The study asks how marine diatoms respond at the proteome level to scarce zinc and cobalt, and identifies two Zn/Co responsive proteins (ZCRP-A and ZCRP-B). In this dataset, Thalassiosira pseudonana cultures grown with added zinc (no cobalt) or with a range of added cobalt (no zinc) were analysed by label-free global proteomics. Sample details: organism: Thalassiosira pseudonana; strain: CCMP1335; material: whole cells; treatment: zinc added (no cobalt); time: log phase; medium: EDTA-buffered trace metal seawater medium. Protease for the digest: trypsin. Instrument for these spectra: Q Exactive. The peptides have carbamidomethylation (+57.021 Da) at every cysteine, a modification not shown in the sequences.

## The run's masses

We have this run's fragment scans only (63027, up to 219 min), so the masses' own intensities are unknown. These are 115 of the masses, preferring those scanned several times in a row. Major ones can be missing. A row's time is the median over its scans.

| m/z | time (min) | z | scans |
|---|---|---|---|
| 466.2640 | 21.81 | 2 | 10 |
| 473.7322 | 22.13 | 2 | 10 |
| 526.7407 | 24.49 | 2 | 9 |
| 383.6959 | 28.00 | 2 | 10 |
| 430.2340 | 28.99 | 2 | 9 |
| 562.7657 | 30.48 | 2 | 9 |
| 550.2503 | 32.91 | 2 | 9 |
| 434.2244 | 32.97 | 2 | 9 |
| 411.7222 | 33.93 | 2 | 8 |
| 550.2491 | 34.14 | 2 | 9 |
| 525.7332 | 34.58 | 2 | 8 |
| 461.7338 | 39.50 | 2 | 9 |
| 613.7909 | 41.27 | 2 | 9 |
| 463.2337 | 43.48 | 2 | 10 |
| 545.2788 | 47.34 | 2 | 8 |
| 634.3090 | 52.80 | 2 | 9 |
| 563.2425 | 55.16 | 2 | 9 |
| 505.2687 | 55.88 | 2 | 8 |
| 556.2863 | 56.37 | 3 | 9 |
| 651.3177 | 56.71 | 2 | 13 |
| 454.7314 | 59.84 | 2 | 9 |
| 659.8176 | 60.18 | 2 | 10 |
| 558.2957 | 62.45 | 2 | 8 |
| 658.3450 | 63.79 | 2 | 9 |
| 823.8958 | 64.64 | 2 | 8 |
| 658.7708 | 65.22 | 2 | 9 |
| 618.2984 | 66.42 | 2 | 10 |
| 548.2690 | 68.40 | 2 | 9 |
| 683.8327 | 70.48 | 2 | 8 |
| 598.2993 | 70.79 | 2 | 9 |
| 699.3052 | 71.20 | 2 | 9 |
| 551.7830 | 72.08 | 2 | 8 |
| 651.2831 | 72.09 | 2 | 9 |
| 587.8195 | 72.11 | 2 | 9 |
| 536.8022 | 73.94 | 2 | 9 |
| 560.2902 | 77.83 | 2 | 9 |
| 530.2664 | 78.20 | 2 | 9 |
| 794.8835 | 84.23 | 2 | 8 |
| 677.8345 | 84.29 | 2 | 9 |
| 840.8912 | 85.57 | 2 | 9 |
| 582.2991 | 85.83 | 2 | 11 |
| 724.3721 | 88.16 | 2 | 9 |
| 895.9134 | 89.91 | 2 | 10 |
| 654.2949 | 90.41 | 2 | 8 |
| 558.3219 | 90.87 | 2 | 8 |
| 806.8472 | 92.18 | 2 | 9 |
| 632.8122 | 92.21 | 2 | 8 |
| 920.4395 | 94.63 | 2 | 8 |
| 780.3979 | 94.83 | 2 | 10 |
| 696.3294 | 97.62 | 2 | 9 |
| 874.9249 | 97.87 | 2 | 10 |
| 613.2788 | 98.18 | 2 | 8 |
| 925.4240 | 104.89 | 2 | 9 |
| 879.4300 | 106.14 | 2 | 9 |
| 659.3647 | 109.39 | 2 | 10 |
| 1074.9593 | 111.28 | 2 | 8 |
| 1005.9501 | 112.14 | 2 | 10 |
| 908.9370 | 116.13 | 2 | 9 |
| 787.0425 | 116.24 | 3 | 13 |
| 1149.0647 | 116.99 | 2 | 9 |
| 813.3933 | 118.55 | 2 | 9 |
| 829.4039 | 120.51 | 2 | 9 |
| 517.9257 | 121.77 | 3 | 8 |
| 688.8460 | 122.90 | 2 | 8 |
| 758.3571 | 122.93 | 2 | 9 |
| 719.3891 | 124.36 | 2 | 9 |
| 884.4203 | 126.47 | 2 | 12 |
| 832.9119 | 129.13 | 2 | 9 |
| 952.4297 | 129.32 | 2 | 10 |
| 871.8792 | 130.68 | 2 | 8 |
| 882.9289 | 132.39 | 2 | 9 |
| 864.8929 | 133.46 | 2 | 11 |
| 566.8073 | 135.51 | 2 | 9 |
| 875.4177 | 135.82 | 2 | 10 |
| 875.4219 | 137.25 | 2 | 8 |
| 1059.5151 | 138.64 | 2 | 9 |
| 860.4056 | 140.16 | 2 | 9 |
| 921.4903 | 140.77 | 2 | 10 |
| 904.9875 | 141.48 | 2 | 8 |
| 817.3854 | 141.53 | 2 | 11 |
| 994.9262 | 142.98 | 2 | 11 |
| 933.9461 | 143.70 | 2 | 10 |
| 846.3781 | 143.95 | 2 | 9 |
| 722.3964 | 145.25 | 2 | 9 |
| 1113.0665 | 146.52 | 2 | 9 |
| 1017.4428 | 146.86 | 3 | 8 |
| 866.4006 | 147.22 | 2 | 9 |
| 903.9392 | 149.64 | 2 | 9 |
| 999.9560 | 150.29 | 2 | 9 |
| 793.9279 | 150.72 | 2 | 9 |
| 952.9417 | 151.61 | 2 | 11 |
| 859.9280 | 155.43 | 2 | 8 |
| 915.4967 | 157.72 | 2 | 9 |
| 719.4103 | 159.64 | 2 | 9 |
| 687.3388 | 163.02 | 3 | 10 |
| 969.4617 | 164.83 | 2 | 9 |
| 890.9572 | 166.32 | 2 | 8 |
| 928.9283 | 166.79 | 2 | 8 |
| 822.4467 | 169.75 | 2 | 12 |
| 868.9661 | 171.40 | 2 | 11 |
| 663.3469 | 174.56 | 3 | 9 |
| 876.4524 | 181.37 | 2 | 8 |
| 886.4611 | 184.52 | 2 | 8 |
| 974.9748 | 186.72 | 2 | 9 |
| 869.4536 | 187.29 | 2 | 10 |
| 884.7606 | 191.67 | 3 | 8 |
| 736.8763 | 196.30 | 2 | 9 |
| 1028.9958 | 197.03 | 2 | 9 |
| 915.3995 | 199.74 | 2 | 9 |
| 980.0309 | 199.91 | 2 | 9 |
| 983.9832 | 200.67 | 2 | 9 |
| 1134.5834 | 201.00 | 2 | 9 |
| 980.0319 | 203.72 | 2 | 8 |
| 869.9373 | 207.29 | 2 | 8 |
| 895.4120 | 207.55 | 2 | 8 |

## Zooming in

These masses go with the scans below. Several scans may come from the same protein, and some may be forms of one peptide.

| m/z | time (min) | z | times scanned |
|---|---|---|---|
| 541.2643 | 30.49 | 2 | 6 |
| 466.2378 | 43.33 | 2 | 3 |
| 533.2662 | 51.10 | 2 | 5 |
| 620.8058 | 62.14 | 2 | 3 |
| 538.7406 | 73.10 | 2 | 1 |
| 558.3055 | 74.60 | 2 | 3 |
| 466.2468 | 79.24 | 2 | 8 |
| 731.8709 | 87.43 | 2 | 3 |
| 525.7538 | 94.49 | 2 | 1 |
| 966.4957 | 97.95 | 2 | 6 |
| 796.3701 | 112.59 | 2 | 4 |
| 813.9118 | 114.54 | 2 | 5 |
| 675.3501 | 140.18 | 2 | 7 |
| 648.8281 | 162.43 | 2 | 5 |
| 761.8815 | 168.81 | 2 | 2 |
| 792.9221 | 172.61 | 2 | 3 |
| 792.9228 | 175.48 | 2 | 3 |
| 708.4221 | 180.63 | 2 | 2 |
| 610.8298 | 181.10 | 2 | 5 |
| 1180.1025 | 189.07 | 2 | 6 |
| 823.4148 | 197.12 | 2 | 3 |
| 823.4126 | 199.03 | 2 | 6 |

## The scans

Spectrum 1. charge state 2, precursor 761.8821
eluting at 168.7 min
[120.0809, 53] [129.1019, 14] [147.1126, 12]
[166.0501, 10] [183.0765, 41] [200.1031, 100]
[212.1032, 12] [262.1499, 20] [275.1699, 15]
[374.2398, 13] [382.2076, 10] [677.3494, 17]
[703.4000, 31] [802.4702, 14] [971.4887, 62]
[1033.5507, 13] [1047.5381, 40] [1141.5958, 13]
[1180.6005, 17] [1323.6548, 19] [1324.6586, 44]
Candidates:
1) AQFENMVSELVQK	99%
Source protein: Chaperone, heat shock protein 70 (dnaK, B5YMV8, Thalassiosira pseudonana)
Peak identities:
- 120.0809: imm. F
- 129.1019: y1-H2O
- 147.1126: y1
- 183.0765: b2-NH3
- 200.1031: b2
- 275.1699: y2
- 374.2398: y3
- 703.4000: y6
- 802.4702: y7
- 1047.5381: y9
- 1323.6548: y11

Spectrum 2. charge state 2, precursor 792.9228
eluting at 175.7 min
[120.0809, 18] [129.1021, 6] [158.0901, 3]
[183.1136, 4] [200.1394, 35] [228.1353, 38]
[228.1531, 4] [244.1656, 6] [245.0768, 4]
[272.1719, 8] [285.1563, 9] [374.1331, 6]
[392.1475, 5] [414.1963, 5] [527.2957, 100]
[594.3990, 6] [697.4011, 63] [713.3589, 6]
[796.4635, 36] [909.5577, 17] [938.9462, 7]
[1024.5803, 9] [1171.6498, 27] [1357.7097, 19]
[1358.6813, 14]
Candidates:
1) NLGEFDLVGIPSAPR	99%
Source protein: Chaperone, heat shock protein 70 (dnaK, B5YMV8, Thalassiosira pseudonana)
Peak identities:
- 120.0809: imm. F
- 158.0901: y1-NH3
- 200.1394: a2
- 228.1353: b2
- 272.1719: y2
- 285.1563: b3
- 374.1331: int EFD-H2O
- 392.1475: int EFD
- 414.1963: b4
- 527.2957: y5
- 697.4011: y7
- 796.4635: y8
- 909.5577: y9
- 1024.5803: y10
- 1171.6498: y11
- 1357.7097: y13

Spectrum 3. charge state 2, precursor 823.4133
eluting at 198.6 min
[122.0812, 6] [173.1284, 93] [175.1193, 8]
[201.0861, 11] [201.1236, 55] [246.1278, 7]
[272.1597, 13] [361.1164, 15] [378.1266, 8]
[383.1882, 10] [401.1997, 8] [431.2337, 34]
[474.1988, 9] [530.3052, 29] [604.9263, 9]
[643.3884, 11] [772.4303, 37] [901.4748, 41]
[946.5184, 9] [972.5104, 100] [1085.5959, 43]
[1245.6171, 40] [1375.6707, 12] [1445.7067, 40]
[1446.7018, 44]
Candidates:
1) TVAECLAEELVNAAR	99%
Source protein: RS5, ribosomal protein 5 (RS5, B8CC69, Thalassiosira pseudonana)
Peak identities:
- 173.1284: a2
- 175.1193: y1
- 201.0861: int AE
- 201.1236: b2
- 272.1597: b3
- 361.1164: int AEC
- 383.1882: b4-H2O
- 401.1997: b4
- 431.2337: y4
- 474.1988: int AECL
- 530.3052: y5
- 643.3884: y6
- 772.4303: y7
- 901.4748: y8
- 972.5104: y9
- 1085.5959: y10
- 1245.6171: y11
- 1445.7067: y13
- 1446.7018: y13 iso1

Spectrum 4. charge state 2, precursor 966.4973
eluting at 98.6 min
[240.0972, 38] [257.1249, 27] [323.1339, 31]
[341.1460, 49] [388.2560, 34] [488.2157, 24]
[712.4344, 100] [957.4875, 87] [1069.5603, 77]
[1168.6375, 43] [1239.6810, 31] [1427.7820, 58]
Candidates:
1) QQTFSTAVDNQPQVQIK	90%
Source protein: Chaperone, heat shock protein 70 (dnaK, B5YMV8, Thalassiosira pseudonana)
Peak identities:
- 240.0972: b2-NH3
- 257.1249: b2
- 341.1460: b3-NH3
- 388.2560: y3
- 488.2157: b4-NH3
- 712.4344: y6
- 957.4875: precursor-H2O^2
- 1069.5603: y9
- 1168.6375: y10
- 1239.6810: y11

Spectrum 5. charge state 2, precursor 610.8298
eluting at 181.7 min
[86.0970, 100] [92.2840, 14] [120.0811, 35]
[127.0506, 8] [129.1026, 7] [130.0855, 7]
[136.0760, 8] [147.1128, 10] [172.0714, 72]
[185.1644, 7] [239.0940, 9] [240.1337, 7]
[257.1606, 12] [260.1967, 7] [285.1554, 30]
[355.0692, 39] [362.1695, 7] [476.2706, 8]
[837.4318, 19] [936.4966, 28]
Candidates:
1) GNIVDFVTDLK	99%
Source protein: CENP-V/GFA domain-containing protein (THAPSDRAFT_4783, B8C0A2, Thalassiosira pseudonana)
Peak identities:
- 86.0970: imm. L/I
- 120.0811: imm. F
- 129.1026: y1-H2O
- 130.0855: y1-NH3
- 147.1128: y1
- 172.0714: b2
- 257.1606: a3
- 260.1967: y2
- 285.1554: b3
- 362.1695: int VDF
- 476.2706: y4
- 837.4318: y7
- 936.4966: y8

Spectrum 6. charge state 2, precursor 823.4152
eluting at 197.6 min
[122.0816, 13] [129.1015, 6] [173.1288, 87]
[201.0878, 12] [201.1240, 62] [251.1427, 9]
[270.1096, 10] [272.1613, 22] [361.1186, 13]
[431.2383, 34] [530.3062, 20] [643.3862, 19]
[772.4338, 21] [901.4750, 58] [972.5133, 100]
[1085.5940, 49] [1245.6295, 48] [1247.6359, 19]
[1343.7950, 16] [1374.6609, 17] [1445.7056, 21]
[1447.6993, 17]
Same precursor as scan 3. Shared peaks include scan 3's y5, y6, y7, y8, y9, y10, y11 and y13.
Candidates:
1) TVAECLAEELVNAAR	99%
Source protein: RS5, ribosomal protein 5 (RS5, B8CC69, Thalassiosira pseudonana)
Peak identities:
- 173.1288: a2
- 201.0878: int AE
- 201.1240: b2
- 272.1613: b3
- 361.1186: int AEC
- 431.2383: y4
- 530.3062: y5
- 643.3862: y6
- 772.4338: y7
- 901.4750: y8
- 972.5133: y9
- 1085.5940: y10
- 1245.6295: y11
- 1374.6609: y12
- 1445.7056: y13

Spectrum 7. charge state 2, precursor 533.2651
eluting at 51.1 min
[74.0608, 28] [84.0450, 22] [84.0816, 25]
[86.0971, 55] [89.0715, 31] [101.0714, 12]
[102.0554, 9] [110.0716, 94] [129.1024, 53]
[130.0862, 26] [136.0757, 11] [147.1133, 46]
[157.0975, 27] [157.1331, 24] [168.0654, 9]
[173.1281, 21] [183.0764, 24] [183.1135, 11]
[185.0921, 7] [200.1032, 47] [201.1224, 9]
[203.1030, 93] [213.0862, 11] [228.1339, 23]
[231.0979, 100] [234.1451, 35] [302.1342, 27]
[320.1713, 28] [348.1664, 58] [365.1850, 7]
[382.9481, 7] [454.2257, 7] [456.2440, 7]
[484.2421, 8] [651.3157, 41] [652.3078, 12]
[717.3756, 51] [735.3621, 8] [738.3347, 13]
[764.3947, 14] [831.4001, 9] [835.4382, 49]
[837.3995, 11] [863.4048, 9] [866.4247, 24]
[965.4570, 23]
Candidates:
1) TEALSQASMK	99%
Source protein: Chaperone, heat shock protein 70 (dnaK, B5YMV8, Thalassiosira pseudonana)
Peak identities:
- 74.0608: a1
- 84.0450: imm. E-H2O
- 84.0816: imm. K-NH3
- 86.0971: imm. L/I
- 101.0714: imm. Q
- 102.0554: imm. E
- 129.1024: y1-H2O
- 130.0862: y1-NH3
- 147.1133: y1
- 203.1030: a2
- 213.0862: b2-H2O
- 231.0979: b2
- 302.1342: b3
- 365.1850: y3
- 484.2421: b5-H2O
- 651.3157: y6
- 764.3947: y7
- 835.4382: y8

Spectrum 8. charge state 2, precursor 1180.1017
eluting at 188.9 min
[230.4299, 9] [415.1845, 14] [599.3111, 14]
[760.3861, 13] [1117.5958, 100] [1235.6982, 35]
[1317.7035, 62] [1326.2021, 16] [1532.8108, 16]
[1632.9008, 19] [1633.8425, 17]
Candidates:
1) ELDGLAQTDVSLPFITADATGPK	60%
Source protein: Chaperone, heat shock protein 70 (dnaK, B5YMV8, Thalassiosira pseudonana), if the peptide is right
Peak identities:
- 415.1845: b4
- 599.3111: b6
- 760.3861: y8
- 1117.5958: y11
- 1317.7035: y13

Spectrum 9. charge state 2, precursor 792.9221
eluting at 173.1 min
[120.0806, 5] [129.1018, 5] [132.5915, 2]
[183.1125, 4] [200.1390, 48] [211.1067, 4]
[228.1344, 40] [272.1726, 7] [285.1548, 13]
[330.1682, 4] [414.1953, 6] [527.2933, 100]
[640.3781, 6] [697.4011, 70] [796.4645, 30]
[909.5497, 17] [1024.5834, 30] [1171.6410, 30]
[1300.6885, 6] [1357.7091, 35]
Same precursor as scan 2, but 3 min earlier. Shared peaks include scan 2's y2, y5, y7, y8, y9, y10, y11 and y13.
Candidates:
1) NLGEFDLVGIPSAPR	99%
Source protein: Chaperone, heat shock protein 70 (dnaK, B5YMV8, Thalassiosira pseudonana)
Peak identities:
- 120.0806: imm. F
- 200.1390: a2
- 211.1067: b2-NH3
- 228.1344: b2
- 272.1726: y2
- 285.1548: b3
- 414.1953: b4
- 527.2933: y5
- 640.3781: y6
- 697.4011: y7
- 796.4645: y8
- 909.5497: y9
- 1024.5834: y10
- 1171.6410: y11
- 1300.6885: y12
- 1357.7091: y13

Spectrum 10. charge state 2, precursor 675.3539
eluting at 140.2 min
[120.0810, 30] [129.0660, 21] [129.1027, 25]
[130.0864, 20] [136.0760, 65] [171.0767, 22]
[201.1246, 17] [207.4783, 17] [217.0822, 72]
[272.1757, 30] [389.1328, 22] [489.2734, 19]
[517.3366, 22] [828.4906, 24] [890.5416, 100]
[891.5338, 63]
Candidates:
1) TDGDAPYLGSILK	90%
Source protein: Phospholipid scramblase (THAPSDRAFT_4270, B8C1E3, Thalassiosira pseudonana)
Peak identities:
- 129.1027: y1-H2O
- 130.0864: y1-NH3
- 136.0760: imm. Y
- 201.1246: int SI
- 217.0822: b2
- 389.1328: b4
- 517.3366: y5
- 890.5416: y8

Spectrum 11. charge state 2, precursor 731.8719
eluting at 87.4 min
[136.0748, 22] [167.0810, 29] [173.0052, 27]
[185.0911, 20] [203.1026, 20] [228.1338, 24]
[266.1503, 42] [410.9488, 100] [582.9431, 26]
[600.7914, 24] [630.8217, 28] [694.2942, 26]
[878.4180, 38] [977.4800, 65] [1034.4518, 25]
Candidates:
1) TTPSVVAITDDSTR	90%
Source protein: Chaperone, heat shock protein 70 (dnaK, B5YMV8, Thalassiosira pseudonana)
Peak identities:
- 185.0911: b2-H2O
- 203.1026: b2
- 630.8217: y12^2
- 694.2942: y6
- 878.4180: y8
- 977.4800: y9

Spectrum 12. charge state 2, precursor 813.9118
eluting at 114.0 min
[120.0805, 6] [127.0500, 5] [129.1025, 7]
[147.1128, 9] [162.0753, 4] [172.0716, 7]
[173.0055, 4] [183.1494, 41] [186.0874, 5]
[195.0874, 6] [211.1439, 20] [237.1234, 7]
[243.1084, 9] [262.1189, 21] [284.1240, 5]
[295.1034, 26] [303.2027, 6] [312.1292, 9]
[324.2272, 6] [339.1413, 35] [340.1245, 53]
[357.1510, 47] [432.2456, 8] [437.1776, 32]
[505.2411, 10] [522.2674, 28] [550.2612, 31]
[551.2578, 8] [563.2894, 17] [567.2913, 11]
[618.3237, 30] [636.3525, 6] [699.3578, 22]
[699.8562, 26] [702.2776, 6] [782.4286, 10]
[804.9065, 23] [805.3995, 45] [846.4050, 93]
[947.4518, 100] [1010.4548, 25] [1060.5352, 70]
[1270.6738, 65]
Candidates: no confident match

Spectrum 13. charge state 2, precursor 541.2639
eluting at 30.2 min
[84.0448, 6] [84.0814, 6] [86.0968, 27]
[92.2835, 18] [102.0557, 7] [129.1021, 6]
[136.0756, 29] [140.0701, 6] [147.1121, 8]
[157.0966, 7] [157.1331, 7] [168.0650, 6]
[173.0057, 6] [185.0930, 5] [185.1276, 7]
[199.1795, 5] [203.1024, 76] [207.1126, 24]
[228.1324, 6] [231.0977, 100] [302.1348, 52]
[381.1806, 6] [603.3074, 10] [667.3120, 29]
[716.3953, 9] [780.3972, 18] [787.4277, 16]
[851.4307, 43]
Relative to scan 7, this peptide measures about 16.00 Da heavier. The peaks in common include that scan's b2, b3 and y1. Moved by the same mass: scan 7's y3 to 381.1806, y6 to 667.3120, y7 to 780.3972, y8 to 851.4307.
Candidates:
1) TEALSQASM[+15.9949]K	99%
Source protein: Chaperone, heat shock protein 70 (dnaK, B5YMV8, Thalassiosira pseudonana)
Peak identities:
- 84.0448: imm. E-H2O
- 84.0814: imm. K-NH3
- 86.0968: imm. L/I
- 102.0557: imm. E
- 129.1021: y1-H2O
- 147.1121: y1
- 157.1331: int AL-CO
- 185.1276: int AL
- 203.1024: a2
- 231.0977: b2
- 302.1348: b3
- 381.1806: y3
- 603.3074: y6-CH4SO
- 667.3120: y6
- 716.3953: y7-CH4SO
- 780.3972: y7
- 787.4277: y8-CH4SO
- 851.4307: y8

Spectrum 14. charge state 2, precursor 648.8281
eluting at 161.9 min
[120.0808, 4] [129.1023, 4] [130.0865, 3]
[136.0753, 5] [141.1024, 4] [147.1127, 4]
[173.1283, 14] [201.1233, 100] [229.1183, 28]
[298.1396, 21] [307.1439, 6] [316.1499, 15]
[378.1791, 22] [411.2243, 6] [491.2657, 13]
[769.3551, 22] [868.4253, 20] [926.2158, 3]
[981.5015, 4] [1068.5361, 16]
Candidates:
1) DISLVDYIACK	99%
Source protein: RS5, ribosomal protein 5 (RS5, B8CC69, Thalassiosira pseudonana)
Peak identities:
- 129.1023: y1-H2O
- 130.0865: y1-NH3
- 136.0753: imm. Y
- 147.1127: y1
- 201.1233: a2
- 229.1183: b2
- 298.1396: b3-H2O
- 307.1439: y2
- 316.1499: b3
- 378.1791: y3
- 411.2243: b4-H2O
- 491.2657: y4
- 769.3551: y6
- 868.4253: y7
- 981.5015: y8
- 1068.5361: y9

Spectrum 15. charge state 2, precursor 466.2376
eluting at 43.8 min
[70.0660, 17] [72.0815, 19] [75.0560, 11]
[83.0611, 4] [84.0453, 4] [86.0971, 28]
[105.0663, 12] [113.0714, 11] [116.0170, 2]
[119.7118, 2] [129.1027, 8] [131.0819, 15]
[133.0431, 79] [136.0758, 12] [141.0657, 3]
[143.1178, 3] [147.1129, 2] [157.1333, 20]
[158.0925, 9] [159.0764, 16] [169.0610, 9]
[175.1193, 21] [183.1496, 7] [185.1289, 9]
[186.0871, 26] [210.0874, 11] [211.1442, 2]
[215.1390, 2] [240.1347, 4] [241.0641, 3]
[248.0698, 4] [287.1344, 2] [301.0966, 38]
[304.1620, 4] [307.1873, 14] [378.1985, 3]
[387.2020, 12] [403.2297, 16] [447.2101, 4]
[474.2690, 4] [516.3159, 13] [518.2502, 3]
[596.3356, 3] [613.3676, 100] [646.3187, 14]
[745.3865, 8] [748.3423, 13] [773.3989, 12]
Candidates:
1) ASCPIVER	99%
Source protein: RS5, ribosomal protein 5 (RS5, B8CC69, Thalassiosira pseudonana)
Peak identities:
- 70.0660: imm. P
- 72.0815: imm. V
- 84.0453: imm. E-H2O
- 86.0971: imm. L/I
- 131.0819: a2
- 133.0431: imm. C(cam)
- 141.0657: b2-H2O
- 158.0925: y1-NH3
- 159.0764: b2
- 175.1193: y1
- 183.1496: int PI-CO
- 211.1442: int PI
- 248.0698: int SC
- 287.1344: y2-NH3
- 301.0966: b3-H2O
- 304.1620: y2
- 307.1873: y5^2
- 378.1985: y6-H2O^2
- 387.2020: y6^2
- 403.2297: y3
- 516.3159: y4
- 596.3356: y5-NH3
- 613.3676: y5
- 773.3989: y6

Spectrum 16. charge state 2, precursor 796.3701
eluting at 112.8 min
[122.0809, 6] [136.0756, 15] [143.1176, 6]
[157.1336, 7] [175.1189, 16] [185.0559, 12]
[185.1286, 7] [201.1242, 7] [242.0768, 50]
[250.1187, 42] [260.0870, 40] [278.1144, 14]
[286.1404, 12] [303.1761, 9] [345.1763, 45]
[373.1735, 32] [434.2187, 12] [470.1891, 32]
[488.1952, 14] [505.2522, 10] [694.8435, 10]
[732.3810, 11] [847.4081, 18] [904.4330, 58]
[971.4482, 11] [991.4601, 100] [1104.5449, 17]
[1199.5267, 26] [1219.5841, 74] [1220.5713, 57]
Candidates:
1) DSGIDLSGDNLAMQR	99%
Source protein: Chaperone, heat shock protein 70 (dnaK, B5YMV8, Thalassiosira pseudonana)
Peak identities:
- 157.1336: int LA-CO
- 175.1189: y1
- 185.0559: b2-H2O
- 185.1286: int LA
- 201.1242: int LS
- 242.0768: b3-H2O
- 260.0870: b3
- 286.1404: int GID
- 303.1761: y2
- 345.1763: a4
- 373.1735: b4
- 434.2187: y3
- 470.1891: b5-H2O
- 488.1952: b5
- 505.2522: y4
- 732.3810: y6
- 847.4081: y7
- 904.4330: y8
- 991.4601: y9
- 1104.5449: y10
- 1219.5841: y11

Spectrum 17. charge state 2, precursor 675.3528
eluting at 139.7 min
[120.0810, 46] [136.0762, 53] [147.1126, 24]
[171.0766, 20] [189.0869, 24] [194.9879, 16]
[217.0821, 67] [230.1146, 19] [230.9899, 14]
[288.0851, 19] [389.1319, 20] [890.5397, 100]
The same precursor as scan 10. The peaks in common include scan 10's b2, b4 and y8.
Candidates:
1) TDGDAPYLGSILK	90%
Source protein: Phospholipid scramblase (THAPSDRAFT_4270, B8C1E3, Thalassiosira pseudonana)
Peak identities:
- 136.0762: imm. Y
- 147.1126: y1
- 189.0869: a2
- 217.0821: b2
- 288.0851: int DGD
- 389.1319: b4
- 890.5397: y8

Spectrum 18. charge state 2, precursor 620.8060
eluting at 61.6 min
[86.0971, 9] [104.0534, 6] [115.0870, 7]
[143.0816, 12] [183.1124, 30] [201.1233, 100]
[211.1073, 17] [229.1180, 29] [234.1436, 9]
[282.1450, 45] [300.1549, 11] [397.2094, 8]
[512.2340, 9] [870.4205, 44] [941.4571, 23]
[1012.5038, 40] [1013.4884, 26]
Candidates:
1) EVAAGSTLDYSK	99%
Source protein: Dual function enzyme: UDP-glucose 4-epimerase (GALE3, B8C6W7, Thalassiosira pseudonana)
Peak identities:
- 86.0971: imm. L/I
- 115.0870: int AA-CO
- 143.0816: int AA
- 201.1233: a2
- 211.1073: b2-H2O
- 229.1180: b2
- 234.1436: y2
- 282.1450: b3-H2O
- 300.1549: b3
- 397.2094: y3
- 512.2340: y4
- 870.4205: y8
- 941.4571: y9

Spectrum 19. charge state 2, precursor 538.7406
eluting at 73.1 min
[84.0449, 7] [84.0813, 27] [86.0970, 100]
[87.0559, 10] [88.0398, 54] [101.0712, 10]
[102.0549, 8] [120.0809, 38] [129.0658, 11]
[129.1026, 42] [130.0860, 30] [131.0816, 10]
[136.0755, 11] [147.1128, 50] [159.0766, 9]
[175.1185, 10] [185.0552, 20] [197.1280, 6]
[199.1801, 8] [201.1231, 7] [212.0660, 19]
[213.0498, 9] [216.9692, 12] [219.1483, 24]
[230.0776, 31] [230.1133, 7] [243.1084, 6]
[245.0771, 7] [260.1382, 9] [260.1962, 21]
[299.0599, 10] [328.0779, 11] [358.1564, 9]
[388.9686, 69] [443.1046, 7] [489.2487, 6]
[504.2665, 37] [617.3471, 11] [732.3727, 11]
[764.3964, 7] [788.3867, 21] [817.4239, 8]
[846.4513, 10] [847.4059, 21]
Candidates:
1) DNDDLDELK	99%
Source protein: Chaperone, heat shock protein 70 (dnaK, B5YMV8, Thalassiosira pseudonana)
Peak identities:
- 84.0449: imm. E-H2O
- 84.0813: imm. K-NH3
- 86.0970: imm. L/I
- 87.0559: imm. N
- 88.0398: a1
- 102.0549: imm. E
- 129.1026: y1-H2O
- 130.0860: y1-NH3
- 147.1128: y1
- 212.0660: b2-H2O
- 213.0498: b2-NH3
- 230.0776: b2
- 245.0771: int DE
- 260.1962: y2
- 328.0779: b3-NH3
- 443.1046: b4-NH3
- 504.2665: y4
- 617.3471: y5
- 732.3727: y6
- 847.4059: y7

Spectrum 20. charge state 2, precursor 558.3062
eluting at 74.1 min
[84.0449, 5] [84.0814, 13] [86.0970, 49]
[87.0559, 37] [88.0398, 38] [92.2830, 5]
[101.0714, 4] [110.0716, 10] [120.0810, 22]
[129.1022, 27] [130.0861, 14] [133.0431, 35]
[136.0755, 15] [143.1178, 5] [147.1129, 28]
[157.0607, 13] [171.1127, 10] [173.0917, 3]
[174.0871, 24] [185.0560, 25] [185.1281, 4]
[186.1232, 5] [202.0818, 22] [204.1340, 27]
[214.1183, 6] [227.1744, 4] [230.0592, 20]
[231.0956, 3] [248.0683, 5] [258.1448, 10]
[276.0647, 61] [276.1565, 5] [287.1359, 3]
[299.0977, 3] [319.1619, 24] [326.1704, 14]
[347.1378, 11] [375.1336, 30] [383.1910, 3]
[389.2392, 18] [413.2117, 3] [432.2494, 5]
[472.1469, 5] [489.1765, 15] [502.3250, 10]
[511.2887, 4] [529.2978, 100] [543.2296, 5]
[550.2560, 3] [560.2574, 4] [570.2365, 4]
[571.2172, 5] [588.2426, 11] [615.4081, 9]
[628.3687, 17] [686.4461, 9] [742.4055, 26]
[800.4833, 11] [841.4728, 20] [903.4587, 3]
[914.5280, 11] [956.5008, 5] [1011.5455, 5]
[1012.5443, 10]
Candidates:
1) NSNNALILEK	99%
Source protein: Dual function enzyme: UDP-glucose 4-epimerase (GALE3, B8C6W7, Thalassiosira pseudonana)
Peak identities:
- 84.0449: imm. E-H2O
- 84.0814: imm. K-NH3
- 86.0970: imm. L/I
- 87.0559: a1
- 129.1022: y1-H2O
- 130.0861: y1-NH3
- 147.1129: y1
- 174.0871: a2
- 185.0560: b2-NH3
- 202.0818: b2
- 258.1448: y2-H2O
- 276.1565: y2
- 299.0977: b3-NH3
- 389.2392: y3
- 413.2117: int NNAL
- 502.3250: y4
- 615.4081: y5
- 686.4461: y6
- 800.4833: y7
- 914.5280: y8
Further peaks fit a co-eluting peptide: CDVNVPLDGK, charge 2, m/z 558.77; its peaks: y2 204.1340, b2 276.0647, y3 319.1619, b3 375.1336, b4 489.1765, y5 529.2978, b5 588.2426, y6 628.3687, y7 742.4055, y8 841.4728, y9 956.5008

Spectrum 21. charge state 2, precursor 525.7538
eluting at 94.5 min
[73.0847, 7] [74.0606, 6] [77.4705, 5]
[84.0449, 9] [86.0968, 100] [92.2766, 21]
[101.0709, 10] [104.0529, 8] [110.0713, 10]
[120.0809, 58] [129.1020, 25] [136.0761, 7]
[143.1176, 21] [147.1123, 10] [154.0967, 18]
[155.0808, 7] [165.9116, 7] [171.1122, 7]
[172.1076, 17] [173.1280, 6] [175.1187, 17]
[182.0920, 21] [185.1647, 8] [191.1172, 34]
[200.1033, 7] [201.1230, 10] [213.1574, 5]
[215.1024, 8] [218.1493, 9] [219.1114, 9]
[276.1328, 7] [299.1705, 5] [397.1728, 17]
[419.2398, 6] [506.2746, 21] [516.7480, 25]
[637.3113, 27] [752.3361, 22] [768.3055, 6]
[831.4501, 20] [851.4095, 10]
Candidates:
1) QAVDMSPFR	99%
Source protein: RS5, ribosomal protein 5 (RS5, B8CC69, Thalassiosira pseudonana)
Peak identities:
- 84.0449: imm. Q-NH3
- 101.0709: a1
- 104.0529: imm. M
- 120.0809: imm. F
- 143.1176: int AV-CO
- 171.1122: int AV
- 172.1076: a2
- 175.1187: y1
- 182.0920: b2-H2O
- 200.1033: b2
- 215.1024: int VD
- 299.1705: b3
- 397.1728: b4-NH3
- 419.2398: y3
- 506.2746: y4
- 516.7480: precursor-H2O^2
- 637.3113: y5
- 752.3361: y6
- 851.4095: y7

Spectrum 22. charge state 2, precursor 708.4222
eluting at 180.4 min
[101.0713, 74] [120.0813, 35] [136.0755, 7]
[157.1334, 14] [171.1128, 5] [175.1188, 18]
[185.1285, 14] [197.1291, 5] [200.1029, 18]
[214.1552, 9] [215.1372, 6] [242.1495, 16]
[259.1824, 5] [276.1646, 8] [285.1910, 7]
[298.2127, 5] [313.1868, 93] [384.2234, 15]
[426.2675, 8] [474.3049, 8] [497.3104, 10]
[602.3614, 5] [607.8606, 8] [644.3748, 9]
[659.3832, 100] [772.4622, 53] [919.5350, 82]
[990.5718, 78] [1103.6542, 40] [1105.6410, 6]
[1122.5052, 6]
Candidates:
1) IAQLAFLGQVVTR	99%
Source protein: Fucoxanthin chlorophyll a/c protein 8 (Lhcf8, B8C261, Thalassiosira pseudonana)
Peak identities:
- 101.0713: imm. Q
- 120.0813: imm. F
- 157.1334: a2
- 171.1128: int LG
- 175.1188: y1
- 185.1285: b2
- 200.1029: int AQ
- 214.1552: int QL-CO
- 242.1495: int QL
- 276.1646: y2
- 285.1910: a3
- 313.1868: b3
- 384.2234: int AQLA
- 426.2675: b4
- 474.3049: y4
- 497.3104: b5
- 602.3614: y5
- 644.3748: b6
- 659.3832: y6
- 772.4622: y7
- 919.5350: y8
- 990.5718: y9
- 1103.6542: y10

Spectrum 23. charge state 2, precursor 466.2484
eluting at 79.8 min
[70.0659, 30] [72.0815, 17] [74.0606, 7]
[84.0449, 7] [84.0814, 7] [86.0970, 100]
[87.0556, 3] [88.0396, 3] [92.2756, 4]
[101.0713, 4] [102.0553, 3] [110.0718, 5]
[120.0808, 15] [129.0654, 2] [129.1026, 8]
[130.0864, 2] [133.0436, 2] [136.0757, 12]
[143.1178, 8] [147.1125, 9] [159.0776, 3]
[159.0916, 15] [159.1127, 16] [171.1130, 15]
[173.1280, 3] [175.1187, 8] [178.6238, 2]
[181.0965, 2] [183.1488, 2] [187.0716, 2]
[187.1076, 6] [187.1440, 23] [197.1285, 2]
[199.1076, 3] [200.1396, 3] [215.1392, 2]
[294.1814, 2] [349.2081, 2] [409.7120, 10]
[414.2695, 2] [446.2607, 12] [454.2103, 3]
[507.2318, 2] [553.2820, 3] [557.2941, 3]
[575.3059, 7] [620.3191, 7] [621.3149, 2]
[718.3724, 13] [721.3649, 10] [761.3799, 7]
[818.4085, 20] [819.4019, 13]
Candidates:
1) LGWEPTTK	99%
Source protein: Dual function enzyme: UDP-glucose 4-epimerase (GALE3, B8C6W7, Thalassiosira pseudonana)
Peak identities:
- 70.0659: imm. P
- 74.0606: imm. T
- 84.0449: imm. E-H2O
- 84.0814: imm. K-NH3
- 86.0970: imm. L/I
- 102.0553: imm. E
- 129.1026: y1-H2O
- 130.0864: y1-NH3
- 143.1178: a2
- 147.1125: y1
- 159.0916: imm. W
- 171.1130: b2
- 181.0965: int PT-H2O
- 199.1076: int PT
- 349.2081: y3
- 409.7120: y7^2
- 446.2607: y4
- 557.2941: y5-H2O
- 575.3059: y5
- 761.3799: y6
- 818.4085: y7

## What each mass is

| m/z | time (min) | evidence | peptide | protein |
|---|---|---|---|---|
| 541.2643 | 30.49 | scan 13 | TEALSQASM[+15.9949]K | dnaK |
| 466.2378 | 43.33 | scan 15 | ASCPIVER | RS5 |
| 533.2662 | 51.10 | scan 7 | TEALSQASMK | dnaK |
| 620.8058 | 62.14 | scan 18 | EVAAGSTLDYSK | GALE3 |
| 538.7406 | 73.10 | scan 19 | DNDDLDELK | dnaK |
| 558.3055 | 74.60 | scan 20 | NSNNALILEK | GALE3 |
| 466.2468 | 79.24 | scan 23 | LGWEPTTK | GALE3 |
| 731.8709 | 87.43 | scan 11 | TTPSVVAITDDSTR | dnaK |
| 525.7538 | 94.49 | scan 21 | QAVDMSPFR | RS5 |
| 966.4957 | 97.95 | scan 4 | QQTFSTAVDNQPQVQIK | dnaK |
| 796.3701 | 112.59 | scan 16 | DSGIDLSGDNLAMQR | dnaK |
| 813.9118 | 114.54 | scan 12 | unassigned | - |
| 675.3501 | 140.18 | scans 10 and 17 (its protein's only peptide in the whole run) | TDGDAPYLGSILK | Phospholipid scramblase (B8C1E3) (rests on one peptide) |
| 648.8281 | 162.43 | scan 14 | DISLVDYIACK | RS5 |
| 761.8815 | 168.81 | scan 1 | AQFENMVSELVQK | dnaK |
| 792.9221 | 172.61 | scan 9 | NLGEFDLVGIPSAPR | dnaK |
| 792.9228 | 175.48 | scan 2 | NLGEFDLVGIPSAPR | dnaK |
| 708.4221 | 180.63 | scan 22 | IAQLAFLGQVVTR | Lhcf8 |
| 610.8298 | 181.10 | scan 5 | GNIVDFVTDLK | CENP-V/GFA domain-containing protein (B8C0A2) |
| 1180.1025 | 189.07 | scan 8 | ELDGLAQTDVSLPFITADATGPK (uncertain) | dnaK, if the peptide is right |
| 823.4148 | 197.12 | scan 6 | TVAECLAEELVNAAR | RS5 |
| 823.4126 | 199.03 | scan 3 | TVAECLAEELVNAAR | RS5 |

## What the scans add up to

- Scans 1, 2, 4, 7, 9, 11, 13, 16 and 19: 7 peptides of Chaperone, heat shock protein 70 (dnaK, B5YMV8, Thalassiosira pseudonana). These scans cover residues 72-85, 280-294, 336-348, 456-472, 486-500, 610-618 and 621-630 of its 670 residues. Scan 8 may belong here too.
- Scans 3, 6, 14, 15 and 21: 4 peptides of RS5, ribosomal protein 5 (RS5, B8CC69, Thalassiosira pseudonana). These scans cover residues 46-56, 78-85, 151-159 and 182-196 of its 218 residues.
- Scans 18, 20 and 23: 3 peptides of Dual function enzyme: UDP-glucose 4-epimerase (GALE3, B8C6W7, Thalassiosira pseudonana). These scans cover residues 295-312 and 331-342 of its 363 residues.